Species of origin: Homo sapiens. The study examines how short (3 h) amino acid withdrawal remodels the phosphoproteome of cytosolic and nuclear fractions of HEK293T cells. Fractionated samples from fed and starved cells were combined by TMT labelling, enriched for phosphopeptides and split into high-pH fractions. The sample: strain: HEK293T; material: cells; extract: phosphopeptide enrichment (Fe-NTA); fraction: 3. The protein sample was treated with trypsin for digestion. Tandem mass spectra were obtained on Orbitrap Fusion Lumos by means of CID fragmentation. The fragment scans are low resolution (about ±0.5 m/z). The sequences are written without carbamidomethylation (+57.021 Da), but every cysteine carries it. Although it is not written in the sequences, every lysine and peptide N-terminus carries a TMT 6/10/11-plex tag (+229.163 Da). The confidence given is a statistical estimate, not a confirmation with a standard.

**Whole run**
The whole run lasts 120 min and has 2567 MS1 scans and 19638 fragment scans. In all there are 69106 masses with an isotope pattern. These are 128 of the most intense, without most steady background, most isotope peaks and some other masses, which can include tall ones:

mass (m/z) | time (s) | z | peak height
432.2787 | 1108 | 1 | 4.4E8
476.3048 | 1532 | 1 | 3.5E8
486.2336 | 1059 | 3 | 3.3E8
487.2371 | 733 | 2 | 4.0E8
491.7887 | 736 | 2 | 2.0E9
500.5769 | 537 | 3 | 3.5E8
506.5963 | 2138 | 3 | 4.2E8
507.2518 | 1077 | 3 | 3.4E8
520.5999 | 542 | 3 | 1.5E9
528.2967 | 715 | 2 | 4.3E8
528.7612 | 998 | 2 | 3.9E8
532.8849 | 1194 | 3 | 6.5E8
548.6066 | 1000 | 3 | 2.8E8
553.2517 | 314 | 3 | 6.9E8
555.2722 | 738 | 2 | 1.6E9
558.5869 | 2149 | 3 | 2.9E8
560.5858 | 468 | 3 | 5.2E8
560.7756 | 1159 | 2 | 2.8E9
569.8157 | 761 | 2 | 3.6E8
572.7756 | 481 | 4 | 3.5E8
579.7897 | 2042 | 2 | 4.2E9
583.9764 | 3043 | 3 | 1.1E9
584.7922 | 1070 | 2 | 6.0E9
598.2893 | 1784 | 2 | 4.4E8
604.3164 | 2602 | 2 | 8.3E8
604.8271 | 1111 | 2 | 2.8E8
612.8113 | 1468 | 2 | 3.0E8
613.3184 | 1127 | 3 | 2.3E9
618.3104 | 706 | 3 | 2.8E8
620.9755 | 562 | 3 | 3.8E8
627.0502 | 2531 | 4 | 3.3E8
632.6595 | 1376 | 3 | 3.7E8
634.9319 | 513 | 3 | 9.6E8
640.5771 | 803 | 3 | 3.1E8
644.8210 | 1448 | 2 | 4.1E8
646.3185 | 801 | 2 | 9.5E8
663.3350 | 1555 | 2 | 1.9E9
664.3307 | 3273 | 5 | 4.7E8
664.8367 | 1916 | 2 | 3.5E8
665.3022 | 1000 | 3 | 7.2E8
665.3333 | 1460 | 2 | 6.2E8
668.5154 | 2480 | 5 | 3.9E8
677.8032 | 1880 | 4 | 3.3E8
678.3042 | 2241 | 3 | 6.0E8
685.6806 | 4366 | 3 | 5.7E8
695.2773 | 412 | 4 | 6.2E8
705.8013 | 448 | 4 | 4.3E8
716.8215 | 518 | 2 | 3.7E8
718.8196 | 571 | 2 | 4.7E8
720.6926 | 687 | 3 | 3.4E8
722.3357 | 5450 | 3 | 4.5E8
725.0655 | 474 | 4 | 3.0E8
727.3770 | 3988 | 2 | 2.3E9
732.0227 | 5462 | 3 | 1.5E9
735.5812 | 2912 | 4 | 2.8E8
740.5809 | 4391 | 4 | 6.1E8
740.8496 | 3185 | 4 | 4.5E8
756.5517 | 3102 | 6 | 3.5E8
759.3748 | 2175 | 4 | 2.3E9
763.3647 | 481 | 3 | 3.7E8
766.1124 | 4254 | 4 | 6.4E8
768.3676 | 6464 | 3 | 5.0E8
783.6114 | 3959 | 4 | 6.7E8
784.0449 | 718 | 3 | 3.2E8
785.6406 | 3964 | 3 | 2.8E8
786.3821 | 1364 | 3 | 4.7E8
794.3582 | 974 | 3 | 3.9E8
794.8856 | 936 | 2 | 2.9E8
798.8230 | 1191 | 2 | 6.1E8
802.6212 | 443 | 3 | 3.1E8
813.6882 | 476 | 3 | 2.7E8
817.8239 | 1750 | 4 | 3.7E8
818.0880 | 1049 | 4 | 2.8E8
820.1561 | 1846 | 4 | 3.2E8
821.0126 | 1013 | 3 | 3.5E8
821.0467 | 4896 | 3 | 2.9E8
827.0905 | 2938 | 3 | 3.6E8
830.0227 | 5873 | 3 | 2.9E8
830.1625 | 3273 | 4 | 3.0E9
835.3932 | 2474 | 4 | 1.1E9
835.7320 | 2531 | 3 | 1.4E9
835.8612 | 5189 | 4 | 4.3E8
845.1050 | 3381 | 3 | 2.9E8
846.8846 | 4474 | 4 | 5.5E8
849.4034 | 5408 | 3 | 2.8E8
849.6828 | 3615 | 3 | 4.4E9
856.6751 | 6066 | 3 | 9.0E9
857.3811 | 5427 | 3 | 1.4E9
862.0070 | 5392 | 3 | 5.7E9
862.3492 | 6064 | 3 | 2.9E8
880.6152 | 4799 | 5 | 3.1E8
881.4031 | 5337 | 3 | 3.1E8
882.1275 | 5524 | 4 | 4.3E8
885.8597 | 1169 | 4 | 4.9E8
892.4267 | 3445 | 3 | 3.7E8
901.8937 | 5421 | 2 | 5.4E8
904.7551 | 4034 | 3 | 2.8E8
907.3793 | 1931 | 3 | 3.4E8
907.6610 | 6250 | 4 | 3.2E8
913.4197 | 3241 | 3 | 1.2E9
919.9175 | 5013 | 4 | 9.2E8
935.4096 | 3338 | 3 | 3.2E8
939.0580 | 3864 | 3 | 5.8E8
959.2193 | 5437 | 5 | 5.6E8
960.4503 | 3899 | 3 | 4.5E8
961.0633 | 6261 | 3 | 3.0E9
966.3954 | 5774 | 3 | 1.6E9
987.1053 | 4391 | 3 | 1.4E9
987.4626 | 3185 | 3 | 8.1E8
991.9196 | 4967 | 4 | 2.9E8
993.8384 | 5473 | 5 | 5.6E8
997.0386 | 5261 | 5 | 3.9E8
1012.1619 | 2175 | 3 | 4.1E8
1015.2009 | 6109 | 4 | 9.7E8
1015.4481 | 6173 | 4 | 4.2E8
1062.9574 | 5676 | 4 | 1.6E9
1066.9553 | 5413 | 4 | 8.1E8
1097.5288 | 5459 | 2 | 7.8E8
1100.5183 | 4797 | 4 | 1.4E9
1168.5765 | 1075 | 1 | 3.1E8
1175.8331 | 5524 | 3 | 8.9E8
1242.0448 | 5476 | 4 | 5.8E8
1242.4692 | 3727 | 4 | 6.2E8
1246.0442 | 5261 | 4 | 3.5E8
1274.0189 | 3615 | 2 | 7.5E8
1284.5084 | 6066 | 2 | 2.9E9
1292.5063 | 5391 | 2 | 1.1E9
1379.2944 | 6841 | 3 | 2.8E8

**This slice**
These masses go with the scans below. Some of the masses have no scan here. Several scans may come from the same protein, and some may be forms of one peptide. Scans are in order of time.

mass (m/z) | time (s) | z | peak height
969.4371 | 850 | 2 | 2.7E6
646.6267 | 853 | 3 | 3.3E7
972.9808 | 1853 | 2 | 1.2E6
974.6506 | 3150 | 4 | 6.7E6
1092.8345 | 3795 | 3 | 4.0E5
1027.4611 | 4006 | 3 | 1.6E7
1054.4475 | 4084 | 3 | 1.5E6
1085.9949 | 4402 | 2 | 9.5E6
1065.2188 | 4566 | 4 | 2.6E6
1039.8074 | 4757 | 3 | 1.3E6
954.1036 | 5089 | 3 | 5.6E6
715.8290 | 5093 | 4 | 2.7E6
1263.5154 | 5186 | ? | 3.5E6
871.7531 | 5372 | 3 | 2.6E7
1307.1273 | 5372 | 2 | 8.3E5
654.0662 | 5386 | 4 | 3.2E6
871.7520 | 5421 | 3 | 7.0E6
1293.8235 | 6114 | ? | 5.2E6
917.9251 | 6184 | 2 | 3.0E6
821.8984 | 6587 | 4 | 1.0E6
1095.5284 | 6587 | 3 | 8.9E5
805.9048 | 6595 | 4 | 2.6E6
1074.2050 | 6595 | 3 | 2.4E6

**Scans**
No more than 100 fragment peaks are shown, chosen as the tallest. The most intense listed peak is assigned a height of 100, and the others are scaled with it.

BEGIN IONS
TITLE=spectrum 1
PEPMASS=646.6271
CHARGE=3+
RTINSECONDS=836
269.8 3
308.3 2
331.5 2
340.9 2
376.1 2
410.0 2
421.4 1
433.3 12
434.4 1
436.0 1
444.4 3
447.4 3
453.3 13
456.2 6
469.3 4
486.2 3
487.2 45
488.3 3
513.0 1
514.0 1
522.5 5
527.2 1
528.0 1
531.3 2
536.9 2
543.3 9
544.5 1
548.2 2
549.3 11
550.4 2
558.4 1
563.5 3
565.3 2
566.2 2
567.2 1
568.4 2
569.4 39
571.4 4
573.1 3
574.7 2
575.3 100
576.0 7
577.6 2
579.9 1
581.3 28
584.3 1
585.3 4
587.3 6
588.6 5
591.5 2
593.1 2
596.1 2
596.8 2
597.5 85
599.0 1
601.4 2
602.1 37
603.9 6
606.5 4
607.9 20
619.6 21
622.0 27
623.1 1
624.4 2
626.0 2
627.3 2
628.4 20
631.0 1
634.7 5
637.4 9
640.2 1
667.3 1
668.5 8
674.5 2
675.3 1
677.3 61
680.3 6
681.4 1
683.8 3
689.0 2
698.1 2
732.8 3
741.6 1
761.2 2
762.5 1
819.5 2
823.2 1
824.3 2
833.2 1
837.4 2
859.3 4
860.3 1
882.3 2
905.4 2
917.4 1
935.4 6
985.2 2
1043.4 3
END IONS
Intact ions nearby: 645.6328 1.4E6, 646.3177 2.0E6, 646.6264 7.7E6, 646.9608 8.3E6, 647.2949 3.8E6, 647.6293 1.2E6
Labelled peaks:
456.2 y4
543.3 y5
680.3 y6
453.3 y8 2+
677.3 y12 2+
585.3 b3
628.4 y12-H3PO4 2+
487.2 b3-H3PO4
935.4 b7-H3PO4
488.3 b3-H3PO4 iso1
544.5 y5 iso1
Plausible peptides:
- TSS[Phospho]PPSS[Phospho]PQHSPALR 0.50
- TS[Phospho]SPPSS[Phospho]PQHSPALR 0.25
- T[Phospho]SSPPSS[Phospho]PQHSPALR 0.15
The fragments leave the site open.
Source protein: PR domain zinc finger protein 2 (PRDM2, Q13029)

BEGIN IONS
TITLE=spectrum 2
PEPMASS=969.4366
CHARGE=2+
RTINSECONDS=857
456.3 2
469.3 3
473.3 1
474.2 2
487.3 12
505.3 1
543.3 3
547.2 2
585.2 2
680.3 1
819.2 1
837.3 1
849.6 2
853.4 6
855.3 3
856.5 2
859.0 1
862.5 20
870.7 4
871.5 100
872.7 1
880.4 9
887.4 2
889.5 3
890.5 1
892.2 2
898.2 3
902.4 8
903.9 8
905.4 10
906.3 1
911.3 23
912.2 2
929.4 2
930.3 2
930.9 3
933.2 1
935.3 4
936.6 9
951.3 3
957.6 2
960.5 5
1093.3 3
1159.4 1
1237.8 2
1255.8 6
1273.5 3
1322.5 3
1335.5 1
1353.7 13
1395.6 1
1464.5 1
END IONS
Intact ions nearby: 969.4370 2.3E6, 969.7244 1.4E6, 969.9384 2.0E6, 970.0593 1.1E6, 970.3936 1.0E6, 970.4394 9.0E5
Labelled peaks:
456.3 y4
543.3 y5
905.4 y8
1353.7 y12
1395.6 b10
1255.8 y12-H3PO4
487.3 b3-H3PO4
935.3 b7-H3PO4
960.5 parent-H2O 2+
906.3 y8 iso1
Plausible peptides:
- TSS[Phospho]PPSS[Phospho]PQHSPALR 0.70
- TSS[Phospho]PPS[Phospho]SPQHSPALR 0.10
The fragments leave the site open.
Source protein: PR domain zinc finger protein 2 (PRDM2, Q13029), if the peptide is right

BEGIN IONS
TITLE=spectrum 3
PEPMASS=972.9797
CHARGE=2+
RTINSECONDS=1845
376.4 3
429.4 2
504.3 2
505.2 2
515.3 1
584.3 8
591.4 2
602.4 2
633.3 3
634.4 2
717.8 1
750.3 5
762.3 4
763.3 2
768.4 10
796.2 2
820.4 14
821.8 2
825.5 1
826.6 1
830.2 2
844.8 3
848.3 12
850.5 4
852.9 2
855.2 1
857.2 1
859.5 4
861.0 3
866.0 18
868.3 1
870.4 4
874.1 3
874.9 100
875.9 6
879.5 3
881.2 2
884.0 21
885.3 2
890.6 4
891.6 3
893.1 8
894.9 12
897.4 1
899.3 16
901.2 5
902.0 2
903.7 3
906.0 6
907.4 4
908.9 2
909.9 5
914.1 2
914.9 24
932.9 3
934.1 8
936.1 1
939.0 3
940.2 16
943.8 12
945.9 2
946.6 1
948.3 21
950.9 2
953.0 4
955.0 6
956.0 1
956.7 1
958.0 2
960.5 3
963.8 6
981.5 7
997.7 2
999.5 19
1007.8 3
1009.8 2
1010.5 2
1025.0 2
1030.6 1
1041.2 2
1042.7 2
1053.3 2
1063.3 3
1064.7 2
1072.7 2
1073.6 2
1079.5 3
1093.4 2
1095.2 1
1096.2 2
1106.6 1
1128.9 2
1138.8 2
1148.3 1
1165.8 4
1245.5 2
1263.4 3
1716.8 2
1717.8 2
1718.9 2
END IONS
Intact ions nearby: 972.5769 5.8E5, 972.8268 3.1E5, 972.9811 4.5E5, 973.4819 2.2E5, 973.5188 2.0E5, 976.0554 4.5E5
Labelled peaks:
376.4 y1
591.4 y3
1079.5 y7
981.5 y7-H3PO4
1165.8 y9-H3PO4
584.3 b3-H3PO4
762.3 b4-NH3
768.4 b5-H3PO4
848.3 b5-H2O
763.3 b4-NH3 iso1
Plausible peptides:
- ERS[Phospho]PSPPT[Phospho]IQSK 0.30
- ERSPS[Phospho]PPT[Phospho]IQSK 0.25
- ERS[Phospho]PSPPTIQS[Phospho]K 0.10
- ERS[Phospho]PS[Phospho]PPTIQSK 0.10
The fragments leave the site open.
Source protein: Genetic suppressor element 1 (GSE1, Q14687), if the peptide is right

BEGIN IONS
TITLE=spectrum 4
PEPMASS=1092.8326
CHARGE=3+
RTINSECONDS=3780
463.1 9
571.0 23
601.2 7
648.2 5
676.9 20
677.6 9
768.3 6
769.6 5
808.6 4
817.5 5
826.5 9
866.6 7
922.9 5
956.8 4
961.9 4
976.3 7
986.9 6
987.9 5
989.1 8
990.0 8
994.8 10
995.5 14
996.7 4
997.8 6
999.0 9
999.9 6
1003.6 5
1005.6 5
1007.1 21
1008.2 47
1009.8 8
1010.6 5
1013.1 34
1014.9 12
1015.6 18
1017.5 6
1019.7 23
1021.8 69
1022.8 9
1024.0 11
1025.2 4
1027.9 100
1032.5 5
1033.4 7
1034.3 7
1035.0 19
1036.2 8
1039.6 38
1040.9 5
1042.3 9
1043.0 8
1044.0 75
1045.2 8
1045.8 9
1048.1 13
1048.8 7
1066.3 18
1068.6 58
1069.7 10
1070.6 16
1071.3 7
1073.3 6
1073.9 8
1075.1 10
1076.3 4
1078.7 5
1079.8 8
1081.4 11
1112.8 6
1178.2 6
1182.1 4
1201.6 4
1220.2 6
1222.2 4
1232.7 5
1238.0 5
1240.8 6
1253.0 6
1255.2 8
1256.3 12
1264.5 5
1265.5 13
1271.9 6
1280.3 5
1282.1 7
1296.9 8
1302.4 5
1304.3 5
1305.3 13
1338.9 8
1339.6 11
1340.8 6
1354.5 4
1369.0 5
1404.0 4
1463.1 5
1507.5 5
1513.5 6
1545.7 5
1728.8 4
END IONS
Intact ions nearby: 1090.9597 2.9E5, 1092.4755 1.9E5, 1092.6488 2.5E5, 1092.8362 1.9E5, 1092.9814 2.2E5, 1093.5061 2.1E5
Labelled peaks:
463.1 y8 2+
571.0 y10 2+
676.9 y12 2+
866.6 y15 2+
1545.7 b14
1068.6 b19 2+
1255.2 b22 2+
817.5 y15-H3PO4 2+
Plausible peptides:
- TNS[Phospho]GISSASGGSTEPTT[Phospho]PDSERPAQALLR 0.10
- TNSGIS[Phospho]SASGGSTEPTT[Phospho]PDSERPAQALLR 0.10
- TNS[Phospho]GISSAS[Phospho]GGSTEPTTPDSERPAQALLR 0.05
- TNSGIS[Phospho]SAS[Phospho]GGSTEPTTPDSERPAQALLR 0.05
The fragments leave the site open.
Source protein: Ral GTPase-activating protein subunit beta (RALGAPB, Q86X10), if the peptide is right

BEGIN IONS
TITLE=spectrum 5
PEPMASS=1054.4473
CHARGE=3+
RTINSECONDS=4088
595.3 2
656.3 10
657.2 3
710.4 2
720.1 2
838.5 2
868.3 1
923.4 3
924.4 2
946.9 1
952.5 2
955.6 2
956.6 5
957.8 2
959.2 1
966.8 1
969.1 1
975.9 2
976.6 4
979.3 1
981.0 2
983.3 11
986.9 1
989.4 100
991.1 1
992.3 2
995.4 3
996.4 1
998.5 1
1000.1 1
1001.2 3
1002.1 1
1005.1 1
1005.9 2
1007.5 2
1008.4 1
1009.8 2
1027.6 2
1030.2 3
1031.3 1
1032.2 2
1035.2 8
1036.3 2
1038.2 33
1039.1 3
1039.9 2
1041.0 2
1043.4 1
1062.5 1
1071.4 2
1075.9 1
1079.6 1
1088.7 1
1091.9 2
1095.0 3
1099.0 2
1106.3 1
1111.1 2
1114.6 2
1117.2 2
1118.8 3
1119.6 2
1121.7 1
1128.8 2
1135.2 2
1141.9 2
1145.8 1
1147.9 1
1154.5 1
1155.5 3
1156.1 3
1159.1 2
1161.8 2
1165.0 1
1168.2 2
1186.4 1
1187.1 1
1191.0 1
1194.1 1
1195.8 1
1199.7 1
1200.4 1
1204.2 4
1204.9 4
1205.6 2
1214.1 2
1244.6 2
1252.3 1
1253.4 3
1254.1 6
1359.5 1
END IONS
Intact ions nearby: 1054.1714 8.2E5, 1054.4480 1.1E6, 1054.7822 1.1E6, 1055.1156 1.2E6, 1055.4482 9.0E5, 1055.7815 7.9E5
Labelled peaks:
656.3 y5
1204.9 b18-H3PO4 2+
657.2 y5 iso1
Plausible peptides:
- HLDDEYES[Phospho]S[Phospho]EEERETPAVPPTWR 0.40
- HLDDEYES[Phospho]SEEERET[Phospho]PAVPPTWR 0.15
- HLDDEYESS[Phospho]EEERET[Phospho]PAVPPTWR 0.10
- HLDDEY[Phospho]ES[Phospho]SEEERETPAVPPTWR 0.10
The fragments leave the site open.
Source protein: Melanoma-associated antigen D4 (MAGED4, Q96JG8), if the peptide is right

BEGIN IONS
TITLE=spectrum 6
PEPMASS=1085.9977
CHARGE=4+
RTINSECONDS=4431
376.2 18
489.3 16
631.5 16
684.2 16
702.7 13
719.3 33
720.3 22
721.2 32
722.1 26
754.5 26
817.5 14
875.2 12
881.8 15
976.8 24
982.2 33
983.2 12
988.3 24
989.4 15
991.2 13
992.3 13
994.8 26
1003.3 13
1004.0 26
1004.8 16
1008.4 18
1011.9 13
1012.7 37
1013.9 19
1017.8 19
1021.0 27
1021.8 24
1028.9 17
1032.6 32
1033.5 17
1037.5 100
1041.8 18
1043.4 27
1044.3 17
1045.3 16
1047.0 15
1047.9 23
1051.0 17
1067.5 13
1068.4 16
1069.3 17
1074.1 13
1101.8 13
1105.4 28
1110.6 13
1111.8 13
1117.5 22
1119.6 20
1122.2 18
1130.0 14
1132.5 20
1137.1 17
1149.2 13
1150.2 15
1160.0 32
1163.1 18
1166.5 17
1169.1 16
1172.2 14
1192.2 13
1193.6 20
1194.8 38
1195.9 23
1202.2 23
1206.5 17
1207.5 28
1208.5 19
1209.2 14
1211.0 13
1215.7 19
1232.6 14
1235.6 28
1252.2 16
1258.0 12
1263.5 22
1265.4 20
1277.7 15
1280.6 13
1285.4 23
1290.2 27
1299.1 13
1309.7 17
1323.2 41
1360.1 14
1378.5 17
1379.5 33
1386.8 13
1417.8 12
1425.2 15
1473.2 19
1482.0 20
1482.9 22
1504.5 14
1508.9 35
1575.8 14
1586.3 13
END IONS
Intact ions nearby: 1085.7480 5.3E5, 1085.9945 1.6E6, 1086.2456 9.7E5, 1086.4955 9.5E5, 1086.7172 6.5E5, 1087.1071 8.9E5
Labelled peaks:
376.2 y1
489.3 y2
719.3 y4
875.2 y6
1105.4 y8
1206.5 y9
1160.0 y16 2+
1194.8 y17 2+
721.2 b4
1378.5 b11
1011.9 b17 2+
1069.3 b18 2+
Plausible peptides:
- SFEQPSSEASVEDSNQADVKS[Phospho]DEETDDGVDDLK via the M+1 peak 0.45
- SFEQPSSEASVEDSNQADVKSDEET[Phospho]DDGVDDLK via the M+1 peak 0.15
- SFEQPSSEASVEDS[Phospho]NQADVKSDEETDDGVDDLK via the M+1 peak 0.10
The fragments leave the site open.
Source protein: DmX-like protein 1 (DMXL1, Q9Y485), if the peptide is right

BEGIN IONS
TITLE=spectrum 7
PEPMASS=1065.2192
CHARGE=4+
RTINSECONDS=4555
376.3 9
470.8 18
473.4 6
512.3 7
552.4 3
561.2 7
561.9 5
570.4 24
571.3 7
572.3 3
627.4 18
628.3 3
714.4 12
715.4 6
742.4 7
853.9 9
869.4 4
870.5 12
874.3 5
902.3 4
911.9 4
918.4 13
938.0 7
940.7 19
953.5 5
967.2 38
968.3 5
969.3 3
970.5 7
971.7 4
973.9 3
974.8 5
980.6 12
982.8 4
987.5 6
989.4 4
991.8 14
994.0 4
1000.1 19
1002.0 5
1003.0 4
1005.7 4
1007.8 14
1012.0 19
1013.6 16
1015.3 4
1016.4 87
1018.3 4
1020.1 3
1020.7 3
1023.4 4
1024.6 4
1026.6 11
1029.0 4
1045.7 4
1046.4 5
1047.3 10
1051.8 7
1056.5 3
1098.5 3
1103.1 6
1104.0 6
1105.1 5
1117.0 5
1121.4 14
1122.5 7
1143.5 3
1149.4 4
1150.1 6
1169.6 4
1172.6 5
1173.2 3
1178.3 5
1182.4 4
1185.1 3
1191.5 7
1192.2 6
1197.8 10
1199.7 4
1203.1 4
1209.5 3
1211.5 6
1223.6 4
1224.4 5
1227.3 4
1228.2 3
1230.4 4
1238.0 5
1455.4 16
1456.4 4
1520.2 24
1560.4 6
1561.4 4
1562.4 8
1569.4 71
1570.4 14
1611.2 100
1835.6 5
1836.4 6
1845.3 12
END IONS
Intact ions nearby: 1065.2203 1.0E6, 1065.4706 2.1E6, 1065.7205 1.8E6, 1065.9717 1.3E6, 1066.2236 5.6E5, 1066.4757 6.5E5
Labelled peaks:
376.3 y1
570.4 y3
627.4 y4
714.4 y5
470.8 y7 2+
1121.4 y8
853.9 y11 2+
918.4 y12 2+
1169.6 y16 2+
742.4 b6
870.5 b7
1056.5 b8
1223.6 b9
1455.4 b20 2+
1569.4 b22 2+
512.3 y8-H3PO4 2+
1185.1 y17-H3PO4 2+
1098.5 b17-H3PO4 2+
571.3 y3 iso1
628.3 y4 iso1
715.4 y5 iso1
1122.5 y8 iso1
Plausible peptides:
- EAAAGIQWS[Phospho]EEET[Phospho]EDEEEEKEVT[Phospho]PESGPPK 0.90
Source protein: 28S rRNA (cytosine(4447)-C(5))-methyltransferase (NOP2, P46087)

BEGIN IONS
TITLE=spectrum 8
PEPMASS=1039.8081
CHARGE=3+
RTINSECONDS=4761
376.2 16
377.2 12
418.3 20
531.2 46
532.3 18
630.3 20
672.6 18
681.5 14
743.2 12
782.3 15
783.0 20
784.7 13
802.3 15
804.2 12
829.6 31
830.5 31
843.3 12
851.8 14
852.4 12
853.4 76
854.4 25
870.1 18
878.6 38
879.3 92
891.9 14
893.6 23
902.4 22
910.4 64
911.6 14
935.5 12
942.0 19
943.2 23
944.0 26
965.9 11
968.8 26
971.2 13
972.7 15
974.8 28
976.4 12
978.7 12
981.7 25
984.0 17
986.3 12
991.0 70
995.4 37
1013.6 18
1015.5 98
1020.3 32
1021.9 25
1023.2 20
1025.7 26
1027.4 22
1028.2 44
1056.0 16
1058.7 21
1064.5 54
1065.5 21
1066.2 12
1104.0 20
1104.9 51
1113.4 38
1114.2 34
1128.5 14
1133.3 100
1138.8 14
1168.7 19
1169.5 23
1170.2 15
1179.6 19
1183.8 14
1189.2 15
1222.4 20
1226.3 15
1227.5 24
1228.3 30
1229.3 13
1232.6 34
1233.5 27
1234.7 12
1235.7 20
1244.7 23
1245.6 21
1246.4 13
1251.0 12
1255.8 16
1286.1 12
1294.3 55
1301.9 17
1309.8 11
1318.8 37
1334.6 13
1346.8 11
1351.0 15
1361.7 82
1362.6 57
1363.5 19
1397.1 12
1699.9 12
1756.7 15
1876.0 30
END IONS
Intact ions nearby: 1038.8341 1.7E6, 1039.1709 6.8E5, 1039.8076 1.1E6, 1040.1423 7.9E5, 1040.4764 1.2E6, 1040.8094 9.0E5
Labelled peaks:
418.3 y3
531.2 y4
630.3 y5
1756.7 y15
879.3 y15 2+
943.2 y16 2+
1027.4 y18 2+
1056.0 y19 2+
1104.9 y20 2+
1133.3 y21 2+
1168.7 y22 2+
782.3 b6
853.4 b7
910.4 b8
1064.5 b10
1232.6 b12
1361.7 b13
1244.7 b23 2+
1294.3 b24 2+
1351.0 b25 2+
1015.5 y9-NH3
1235.7 b23-H2O 2+
532.3 y4 iso1
854.4 b7 iso1
911.6 b8 iso1
1065.5 b10 iso1
1233.5 b12 iso1
1362.6 b13 iso1
Plausible peptides:
- LTGPPSAGPGPAEPDS[Phospho]DDDSSDLVIENR 0.45
- LTGPPSAGPGPAEPDSDDDSS[Phospho]DLVIENR 0.25
- LTGPPSAGPGPAEPDSDDDS[Phospho]SDLVIENR 0.20
The fragments leave the site open.
Source protein: Partitioning defective 6 homolog alpha (PARD6A, Q9NPB6)

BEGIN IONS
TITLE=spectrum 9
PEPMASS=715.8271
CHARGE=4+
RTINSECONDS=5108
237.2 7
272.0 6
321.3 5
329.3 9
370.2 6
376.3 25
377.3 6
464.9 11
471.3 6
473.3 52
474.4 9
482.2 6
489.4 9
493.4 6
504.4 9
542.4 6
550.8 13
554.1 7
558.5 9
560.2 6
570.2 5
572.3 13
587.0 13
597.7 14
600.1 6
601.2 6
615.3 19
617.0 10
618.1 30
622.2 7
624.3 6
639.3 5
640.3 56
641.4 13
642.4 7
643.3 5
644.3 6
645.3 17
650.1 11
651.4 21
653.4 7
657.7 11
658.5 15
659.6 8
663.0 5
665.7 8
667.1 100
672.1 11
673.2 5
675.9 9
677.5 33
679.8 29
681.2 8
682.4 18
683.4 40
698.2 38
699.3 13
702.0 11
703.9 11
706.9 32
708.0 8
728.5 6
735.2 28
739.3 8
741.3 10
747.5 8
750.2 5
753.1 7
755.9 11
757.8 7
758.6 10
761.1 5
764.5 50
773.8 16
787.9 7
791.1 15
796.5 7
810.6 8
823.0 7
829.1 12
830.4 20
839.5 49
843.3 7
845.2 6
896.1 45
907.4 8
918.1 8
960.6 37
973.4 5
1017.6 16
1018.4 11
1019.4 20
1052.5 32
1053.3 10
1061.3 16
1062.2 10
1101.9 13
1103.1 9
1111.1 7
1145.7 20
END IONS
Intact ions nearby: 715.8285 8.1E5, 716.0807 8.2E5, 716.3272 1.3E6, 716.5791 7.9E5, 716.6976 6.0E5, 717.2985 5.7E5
Labelled peaks:
376.3 y1
473.3 y2
237.2 y2 2+
640.3 y3
739.3 y4
471.3 y6 2+
482.2 b2
464.9 b6 2+
493.4 b7 2+
550.8 b8 2+
615.3 b9 2+
679.8 b10 2+
773.8 b12 2+
896.1 b14 2+
960.6 b15 2+
1018.4 b16 2+
1061.3 b17 2+
1111.1 b18 2+
542.4 y3-H3PO4
728.5 y5-H3PO4
918.1 y15-H3PO4 2+
830.4 b13-H2O 2+
1145.7 b19-H3PO4 2+
839.5 b13 2+ or y20 3+
1052.5 b17-H2O 2+ or y7-H2O
377.3 y1 iso1
474.4 y2 iso1
Plausible peptides:
- DHFGLEGDEESTMLEDSVS[Phospho]PK 0.99
Source protein: Talin-1 (TLN1, Q9Y490)

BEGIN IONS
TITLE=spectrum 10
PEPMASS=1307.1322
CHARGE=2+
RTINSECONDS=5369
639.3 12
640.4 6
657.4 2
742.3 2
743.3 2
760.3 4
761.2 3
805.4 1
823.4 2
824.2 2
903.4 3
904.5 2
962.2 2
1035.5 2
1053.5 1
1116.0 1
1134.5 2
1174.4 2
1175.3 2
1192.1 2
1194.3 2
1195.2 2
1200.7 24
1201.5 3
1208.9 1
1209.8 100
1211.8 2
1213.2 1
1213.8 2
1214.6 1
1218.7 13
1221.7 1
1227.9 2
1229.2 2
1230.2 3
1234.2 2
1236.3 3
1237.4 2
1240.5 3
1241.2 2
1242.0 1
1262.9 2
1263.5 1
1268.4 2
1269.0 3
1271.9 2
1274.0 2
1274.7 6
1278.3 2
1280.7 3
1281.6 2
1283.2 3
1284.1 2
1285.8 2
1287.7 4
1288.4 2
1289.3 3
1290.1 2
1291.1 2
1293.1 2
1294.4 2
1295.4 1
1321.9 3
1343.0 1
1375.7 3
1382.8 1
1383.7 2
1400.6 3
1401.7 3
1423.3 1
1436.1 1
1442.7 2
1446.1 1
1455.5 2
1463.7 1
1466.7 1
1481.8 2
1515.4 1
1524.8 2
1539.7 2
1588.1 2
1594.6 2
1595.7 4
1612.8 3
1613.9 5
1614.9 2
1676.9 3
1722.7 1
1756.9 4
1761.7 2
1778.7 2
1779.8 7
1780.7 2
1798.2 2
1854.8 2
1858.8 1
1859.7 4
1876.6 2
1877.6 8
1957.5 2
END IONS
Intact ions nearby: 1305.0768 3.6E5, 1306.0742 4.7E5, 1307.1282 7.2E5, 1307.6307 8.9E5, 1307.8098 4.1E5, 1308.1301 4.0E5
Labelled peaks:
760.3 y7
1287.7 y12
1612.8 y15
1779.8 y16
1383.7 y13-NH3
1595.7 y15-NH3
1761.7 y16-H2O
639.3 b4-H3PO4
903.4 b6-H3PO4
1035.5 b17-H3PO4 2+
640.4 b4-H3PO4 iso1
904.5 b6-H3PO4 iso1
1780.7 y16 iso1
Plausible peptides:
- GRLT[Phospho]PS[Phospho]PDIIVLSDNEASSPR 0.95
Source protein: Transcriptional repressor p66-beta (GATAD2B, Q8WXI9)

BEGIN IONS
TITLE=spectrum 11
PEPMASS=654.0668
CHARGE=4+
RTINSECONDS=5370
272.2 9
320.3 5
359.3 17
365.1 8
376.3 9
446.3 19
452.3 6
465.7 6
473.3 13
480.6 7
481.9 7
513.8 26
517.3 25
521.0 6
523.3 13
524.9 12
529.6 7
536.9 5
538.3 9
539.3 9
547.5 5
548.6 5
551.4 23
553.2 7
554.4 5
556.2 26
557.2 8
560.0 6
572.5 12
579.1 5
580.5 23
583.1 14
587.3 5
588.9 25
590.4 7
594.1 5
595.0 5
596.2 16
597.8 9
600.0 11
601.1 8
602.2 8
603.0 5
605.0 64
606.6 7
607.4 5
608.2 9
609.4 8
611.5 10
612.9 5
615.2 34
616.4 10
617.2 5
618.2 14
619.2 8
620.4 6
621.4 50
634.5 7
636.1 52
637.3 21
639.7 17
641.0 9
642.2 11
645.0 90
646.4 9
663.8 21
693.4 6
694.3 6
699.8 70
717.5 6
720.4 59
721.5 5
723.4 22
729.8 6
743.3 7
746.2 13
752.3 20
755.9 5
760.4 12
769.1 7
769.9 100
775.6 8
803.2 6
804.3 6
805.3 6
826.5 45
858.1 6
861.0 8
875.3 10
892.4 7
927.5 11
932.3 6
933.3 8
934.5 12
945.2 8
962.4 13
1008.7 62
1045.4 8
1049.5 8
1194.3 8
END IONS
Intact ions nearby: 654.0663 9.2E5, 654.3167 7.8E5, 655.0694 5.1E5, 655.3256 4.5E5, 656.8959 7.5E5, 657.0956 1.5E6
Labelled peaks:
272.2 y2
359.3 y3
446.3 y4
517.3 y5
646.4 y6
760.4 y7
875.3 y8
962.4 y9
556.2 b3
663.8 b9 2+
720.4 b10 2+
769.9 b11 2+
826.5 b12 2+
927.5 b14 2+
743.3 y7-NH3
539.3 b3-NH3
320.3 b4-H3PO4 2+
452.3 b6-H3PO4 2+
615.2 b9-H3PO4 2+
861.0 b13-H2O 2+
538.3 y10 2+ or b3-H2O
557.2 b3 iso1
Plausible peptides:
- GRLT[Phospho]PS[Phospho]PDIIVLSDNEASSPR 0.99
Source protein: Transcriptional repressor p66-beta (GATAD2B, Q8WXI9)

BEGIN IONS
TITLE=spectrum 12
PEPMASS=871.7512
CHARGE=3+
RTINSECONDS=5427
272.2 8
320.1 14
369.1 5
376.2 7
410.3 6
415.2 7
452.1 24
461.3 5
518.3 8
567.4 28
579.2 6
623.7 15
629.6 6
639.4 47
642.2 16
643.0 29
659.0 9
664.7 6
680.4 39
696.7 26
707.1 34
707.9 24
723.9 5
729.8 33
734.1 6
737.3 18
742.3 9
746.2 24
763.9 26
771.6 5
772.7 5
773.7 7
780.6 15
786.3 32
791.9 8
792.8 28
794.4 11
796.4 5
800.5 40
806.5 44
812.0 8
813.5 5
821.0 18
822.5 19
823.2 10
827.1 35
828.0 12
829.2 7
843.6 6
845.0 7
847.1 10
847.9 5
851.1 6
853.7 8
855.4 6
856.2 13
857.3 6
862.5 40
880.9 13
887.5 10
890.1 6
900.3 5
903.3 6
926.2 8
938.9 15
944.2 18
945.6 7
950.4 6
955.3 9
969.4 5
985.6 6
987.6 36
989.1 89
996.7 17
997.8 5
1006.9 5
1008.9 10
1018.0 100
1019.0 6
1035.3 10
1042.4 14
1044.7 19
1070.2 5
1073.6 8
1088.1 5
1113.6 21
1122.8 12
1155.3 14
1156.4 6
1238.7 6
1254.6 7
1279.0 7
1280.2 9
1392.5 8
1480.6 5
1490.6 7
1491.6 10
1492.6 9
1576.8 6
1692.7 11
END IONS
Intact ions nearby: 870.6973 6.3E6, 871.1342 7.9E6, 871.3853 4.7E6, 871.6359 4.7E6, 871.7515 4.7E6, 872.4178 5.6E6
Labelled peaks:
272.2 y2
955.3 y8
1042.4 y9
1254.6 y11
1480.6 y13
1692.7 y15
847.1 y15 2+
938.9 y17 2+
737.3 b4
567.4 b8 2+
623.7 b9 2+
680.4 b10 2+
729.8 b11 2+
786.3 b12 2+
887.5 b14 2+
1008.9 b16 2+
1044.7 b17 2+
1088.1 b18 2+
742.3 y7-H3PO4
823.2 y7-NH3
890.1 y17-H3PO4 2+
639.4 b4-H3PO4
320.1 b4-H3PO4 2+
518.3 b8-H3PO4 2+
821.0 b13-H2O 2+
1122.8 b19-H3PO4 2+
Plausible peptides:
- GRLT[Phospho]PSPDIIVLSDNEASS[Phospho]PR 0.75
- GRLTPS[Phospho]PDIIVLSDNEASS[Phospho]PR 0.10
- GRLT[Phospho]PSPDIIVLSDNEAS[Phospho]SPR 0.10
The fragments leave the site open.
Source protein: Transcriptional repressor p66-beta (GATAD2B, Q8WXI9)

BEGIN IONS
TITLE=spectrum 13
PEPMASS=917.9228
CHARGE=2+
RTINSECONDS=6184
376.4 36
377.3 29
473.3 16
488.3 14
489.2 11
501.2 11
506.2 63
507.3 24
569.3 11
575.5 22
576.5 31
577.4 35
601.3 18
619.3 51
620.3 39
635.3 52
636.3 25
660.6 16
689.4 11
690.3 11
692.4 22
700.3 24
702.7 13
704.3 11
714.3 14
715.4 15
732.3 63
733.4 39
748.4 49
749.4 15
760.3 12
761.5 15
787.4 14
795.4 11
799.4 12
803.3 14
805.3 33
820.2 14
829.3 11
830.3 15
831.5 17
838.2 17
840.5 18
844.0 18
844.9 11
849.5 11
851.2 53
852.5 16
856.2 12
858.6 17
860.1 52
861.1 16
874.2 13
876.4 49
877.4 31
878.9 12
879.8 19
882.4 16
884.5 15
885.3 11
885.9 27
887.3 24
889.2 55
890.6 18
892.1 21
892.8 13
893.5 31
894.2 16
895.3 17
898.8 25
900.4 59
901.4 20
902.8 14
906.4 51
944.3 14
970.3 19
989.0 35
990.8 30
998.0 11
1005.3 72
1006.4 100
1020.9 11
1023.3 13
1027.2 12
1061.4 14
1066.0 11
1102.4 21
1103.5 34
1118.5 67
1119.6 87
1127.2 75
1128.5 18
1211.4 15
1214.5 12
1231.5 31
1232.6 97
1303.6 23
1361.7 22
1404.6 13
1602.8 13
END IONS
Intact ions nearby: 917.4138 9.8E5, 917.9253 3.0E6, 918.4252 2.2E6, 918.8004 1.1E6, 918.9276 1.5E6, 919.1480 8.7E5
Labelled peaks:
619.3 y5
1103.5 y10
1303.6 b10
601.3 y5-H2O
1005.3 b8-H3PO4
1118.5 b9-H3PO4
704.3 a4
714.3 b4-H2O or y6-H2O
732.3 b4 or y6
Plausible peptides:
- M[Oxidation]STS[Phospho]LGSNLSELDR 0.25
- M[Oxidation]S[Phospho]TSLGSNLSELDR 0.15
- M[Oxidation]ST[Phospho]SLGSNLSELDR 0.15
The fragments leave the site open.
Source protein: Paxillin (PXN, P49023), if the peptide is right

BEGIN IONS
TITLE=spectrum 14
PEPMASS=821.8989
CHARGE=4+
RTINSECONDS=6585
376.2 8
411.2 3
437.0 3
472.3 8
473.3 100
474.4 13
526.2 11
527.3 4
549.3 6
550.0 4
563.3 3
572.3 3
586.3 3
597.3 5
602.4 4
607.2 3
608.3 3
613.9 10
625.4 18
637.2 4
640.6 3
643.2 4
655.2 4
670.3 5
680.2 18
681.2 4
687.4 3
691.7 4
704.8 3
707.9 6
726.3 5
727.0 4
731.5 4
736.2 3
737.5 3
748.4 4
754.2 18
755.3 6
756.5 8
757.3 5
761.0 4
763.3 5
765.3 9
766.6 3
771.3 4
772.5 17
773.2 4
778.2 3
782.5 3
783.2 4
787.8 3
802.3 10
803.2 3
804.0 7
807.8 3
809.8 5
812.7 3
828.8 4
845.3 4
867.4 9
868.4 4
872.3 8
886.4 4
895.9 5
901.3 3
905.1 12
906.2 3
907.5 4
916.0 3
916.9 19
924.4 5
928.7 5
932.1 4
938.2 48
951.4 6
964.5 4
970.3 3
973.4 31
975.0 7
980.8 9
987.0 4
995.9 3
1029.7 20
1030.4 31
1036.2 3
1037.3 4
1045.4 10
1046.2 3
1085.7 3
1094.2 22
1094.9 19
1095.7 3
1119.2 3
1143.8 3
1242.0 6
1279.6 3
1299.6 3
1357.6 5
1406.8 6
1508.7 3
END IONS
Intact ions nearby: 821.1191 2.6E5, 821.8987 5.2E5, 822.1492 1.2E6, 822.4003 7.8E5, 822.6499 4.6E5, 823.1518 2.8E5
Labelled peaks:
376.2 y1
473.3 y2
572.3 y3
687.4 y4
802.3 y5
613.9 y9 2+
680.2 b4
1279.6 b9
916.9 b13 2+
973.4 b14 2+
1030.4 b15 2+
1094.9 b16 2+
980.8 b15-H3PO4 2+
1045.4 b16-H3PO4 2+
474.4 y2 iso1
681.2 b4 iso1
803.2 y5 iso1
Plausible peptides:
- SS[Phospho]PVPEMLEES[Phospho]QELLEPVVDDVPK 0.90
- S[Phospho]SPVPEMLEES[Phospho]QELLEPVVDDVPK 0.10
The fragments leave the site open.
Source protein: DENN domain-containing protein 4C (DENND4C, Q5VZ89)

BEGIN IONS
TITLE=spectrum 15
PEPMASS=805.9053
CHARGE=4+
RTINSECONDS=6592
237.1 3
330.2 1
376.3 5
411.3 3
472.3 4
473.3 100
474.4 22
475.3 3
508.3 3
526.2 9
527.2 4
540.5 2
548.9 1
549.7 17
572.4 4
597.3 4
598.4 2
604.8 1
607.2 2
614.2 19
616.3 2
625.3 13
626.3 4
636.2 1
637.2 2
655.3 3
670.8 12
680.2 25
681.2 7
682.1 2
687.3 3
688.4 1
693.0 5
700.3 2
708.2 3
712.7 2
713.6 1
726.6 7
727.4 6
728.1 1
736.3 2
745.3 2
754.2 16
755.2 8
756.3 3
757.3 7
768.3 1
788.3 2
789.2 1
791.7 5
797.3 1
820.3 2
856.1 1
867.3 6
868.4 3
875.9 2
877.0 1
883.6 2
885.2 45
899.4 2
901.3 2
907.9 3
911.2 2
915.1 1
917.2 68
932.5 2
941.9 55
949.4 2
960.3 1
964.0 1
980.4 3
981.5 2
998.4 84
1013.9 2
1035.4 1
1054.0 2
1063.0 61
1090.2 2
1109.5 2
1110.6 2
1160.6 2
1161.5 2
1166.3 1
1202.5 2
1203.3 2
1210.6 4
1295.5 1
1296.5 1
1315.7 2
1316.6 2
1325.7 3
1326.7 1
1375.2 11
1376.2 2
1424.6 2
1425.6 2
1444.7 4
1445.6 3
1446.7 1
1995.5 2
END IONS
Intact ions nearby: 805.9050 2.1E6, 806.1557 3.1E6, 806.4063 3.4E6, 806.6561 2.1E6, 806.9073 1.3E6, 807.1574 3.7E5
Against scan 14, this peptide measures about 63.97 Da lighter. Shared peaks include that scan's b4, y1, y2, y3, y4 and y9 2+. Moved by the same mass, divided by the ion's charge: scan 14's b13 2+ to 885.2, b14 2+ to 941.9, b15 2+ to 998.4.
Labelled peaks:
376.3 y1
473.3 y2
237.1 y2 2+
572.4 y3
687.3 y4
549.7 y8 2+
614.2 y9 2+
670.8 y10 2+
791.7 y12 2+
680.2 b4
820.3 b12 2+
885.2 b13 2+
941.9 b14 2+
998.4 b15 2+
1160.6 b18 2+
883.6 y6-H2O
474.4 y2 iso1
681.2 b4 iso1
688.4 y4 iso1
Plausible peptides:
- SS[Phospho]PVPEM[Oxidation]LEESQELLEPVVDDVPK 0.90
- S[Phospho]SPVPEM[Oxidation]LEESQELLEPVVDDVPK 0.10
The fragments leave the site open.
Source protein: DENN domain-containing protein 4C (DENND4C, Q5VZ89)

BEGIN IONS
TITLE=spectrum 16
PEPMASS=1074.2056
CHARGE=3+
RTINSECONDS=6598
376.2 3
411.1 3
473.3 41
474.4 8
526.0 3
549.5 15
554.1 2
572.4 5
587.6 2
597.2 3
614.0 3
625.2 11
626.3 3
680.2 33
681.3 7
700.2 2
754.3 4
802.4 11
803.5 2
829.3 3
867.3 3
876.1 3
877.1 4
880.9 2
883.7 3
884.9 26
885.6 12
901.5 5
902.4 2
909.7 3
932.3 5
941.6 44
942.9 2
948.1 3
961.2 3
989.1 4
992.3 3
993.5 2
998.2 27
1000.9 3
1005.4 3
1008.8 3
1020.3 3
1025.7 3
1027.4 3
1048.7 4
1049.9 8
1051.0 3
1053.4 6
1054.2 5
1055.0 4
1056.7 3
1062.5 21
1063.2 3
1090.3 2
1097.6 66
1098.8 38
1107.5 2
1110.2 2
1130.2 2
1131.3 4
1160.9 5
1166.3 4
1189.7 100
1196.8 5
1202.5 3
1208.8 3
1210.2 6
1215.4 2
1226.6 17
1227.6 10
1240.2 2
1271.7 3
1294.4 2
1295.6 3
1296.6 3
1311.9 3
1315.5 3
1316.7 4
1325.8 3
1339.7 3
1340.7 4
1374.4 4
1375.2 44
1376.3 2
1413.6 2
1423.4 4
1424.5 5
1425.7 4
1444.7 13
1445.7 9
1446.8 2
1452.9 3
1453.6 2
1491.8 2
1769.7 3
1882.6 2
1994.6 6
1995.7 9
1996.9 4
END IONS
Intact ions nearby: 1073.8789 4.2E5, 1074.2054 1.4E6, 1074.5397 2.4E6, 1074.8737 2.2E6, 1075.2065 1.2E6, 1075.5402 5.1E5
Same neutral mass as scan 15, in a different charge state and at about the same time. The peaks in common include that scan's b4, b13 2+, b14 2+, b15 2+, y1, y2, y3 and y8 2+.
Labelled peaks:
376.2 y1
473.3 y2
572.4 y3
802.4 y5
901.5 y6
1097.6 y8
549.5 y8 2+
1226.6 y9
1339.7 y10
680.2 b4
1053.4 b7
1295.6 b9
1424.5 b10
884.9 b13 2+
941.6 b14 2+
998.2 b15 2+
1210.2 b19 2+
1413.6 b11-H3PO4
1062.5 b16 2+ or b17-H3PO4 2+
474.4 y2 iso1
681.3 b4 iso1
803.5 y5 iso1
902.4 y6 iso1
1054.2 b7 iso1
1098.8 y8 iso1
1227.6 y9 iso1
1296.6 b9 iso1
1425.7 b10 iso1
Plausible peptides:
- SS[Phospho]PVPEM[Oxidation]LEESQELLEPVVDDVPK 0.85
- S[Phospho]SPVPEM[Oxidation]LEESQELLEPVVDDVPK 0.10
The fragments leave the site open.
Source protein: DENN domain-containing protein 4C (DENND4C, Q5VZ89)

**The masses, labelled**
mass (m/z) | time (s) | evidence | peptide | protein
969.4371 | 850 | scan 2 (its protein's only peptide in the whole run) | TSS[Phospho]PPSS[Phospho]PQHSPALR (uncertain) | PRDM2, if the peptide is right (rests on one peptide)
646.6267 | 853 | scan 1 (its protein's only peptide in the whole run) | TSS[Phospho]PPSS[Phospho]PQHSPALR (site uncertain) | PRDM2 (rests on one peptide)
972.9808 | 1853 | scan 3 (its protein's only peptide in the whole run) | ERS[Phospho]PSPPT[Phospho]IQSK (only a guess) | GSE1, if the peptide is right (rests on one peptide)
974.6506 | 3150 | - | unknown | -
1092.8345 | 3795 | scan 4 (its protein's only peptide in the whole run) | TNS[Phospho]GISSASGGSTEPTT[Phospho]PDSERPAQALLR (only a guess) | RALGAPB, if the peptide is right (rests on one peptide)
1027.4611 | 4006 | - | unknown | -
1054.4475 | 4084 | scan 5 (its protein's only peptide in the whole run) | HLDDEYES[Phospho]S[Phospho]EEERETPAVPPTWR (only a guess) | MAGED4, if the peptide is right (rests on one peptide)
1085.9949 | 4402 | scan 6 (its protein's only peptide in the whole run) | SFEQPSSEASVEDSNQADVKS[Phospho]DEETDDGVDDLK via the M+1 peak (only a guess) | DMXL1, if the peptide is right (rests on one peptide)
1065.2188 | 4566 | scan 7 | EAAAGIQWS[Phospho]EEET[Phospho]EDEEEEKEVT[Phospho]PESGPPK | NOP2
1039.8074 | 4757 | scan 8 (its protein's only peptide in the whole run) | LTGPPSAGPGPAEPDS[Phospho]DDDSSDLVIENR (site uncertain) | PARD6A (rests on one peptide)
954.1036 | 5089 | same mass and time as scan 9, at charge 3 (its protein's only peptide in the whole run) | DHFGLEGDEESTMLEDSVS[Phospho]PK | TLN1 (rests on one peptide)
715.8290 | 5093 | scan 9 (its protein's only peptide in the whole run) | DHFGLEGDEESTMLEDSVS[Phospho]PK | TLN1 (rests on one peptide)
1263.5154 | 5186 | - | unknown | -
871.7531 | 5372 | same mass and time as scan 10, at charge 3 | GRLT[Phospho]PS[Phospho]PDIIVLSDNEASSPR | GATAD2B
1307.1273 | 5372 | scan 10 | GRLT[Phospho]PS[Phospho]PDIIVLSDNEASSPR | GATAD2B
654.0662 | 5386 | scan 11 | GRLT[Phospho]PS[Phospho]PDIIVLSDNEASSPR | GATAD2B
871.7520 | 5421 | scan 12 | GRLT[Phospho]PSPDIIVLSDNEASS[Phospho]PR (site uncertain) | GATAD2B
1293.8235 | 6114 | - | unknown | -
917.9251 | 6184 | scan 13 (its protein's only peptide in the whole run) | M[Oxidation]STS[Phospho]LGSNLSELDR (only a guess) | PXN, if the peptide is right (rests on one peptide)
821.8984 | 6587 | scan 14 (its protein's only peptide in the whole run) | SS[Phospho]PVPEMLEES[Phospho]QELLEPVVDDVPK (site uncertain) | DENND4C (rests on one peptide)
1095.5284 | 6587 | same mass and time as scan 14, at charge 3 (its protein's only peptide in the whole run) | SS[Phospho]PVPEMLEES[Phospho]QELLEPVVDDVPK (site uncertain) | DENND4C (rests on one peptide)
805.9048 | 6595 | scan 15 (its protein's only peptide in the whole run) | SS[Phospho]PVPEM[Oxidation]LEESQELLEPVVDDVPK (site uncertain) | DENND4C (rests on one peptide)
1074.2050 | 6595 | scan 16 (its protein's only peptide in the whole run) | SS[Phospho]PVPEM[Oxidation]LEESQELLEPVVDDVPK (site uncertain) | DENND4C (rests on one peptide)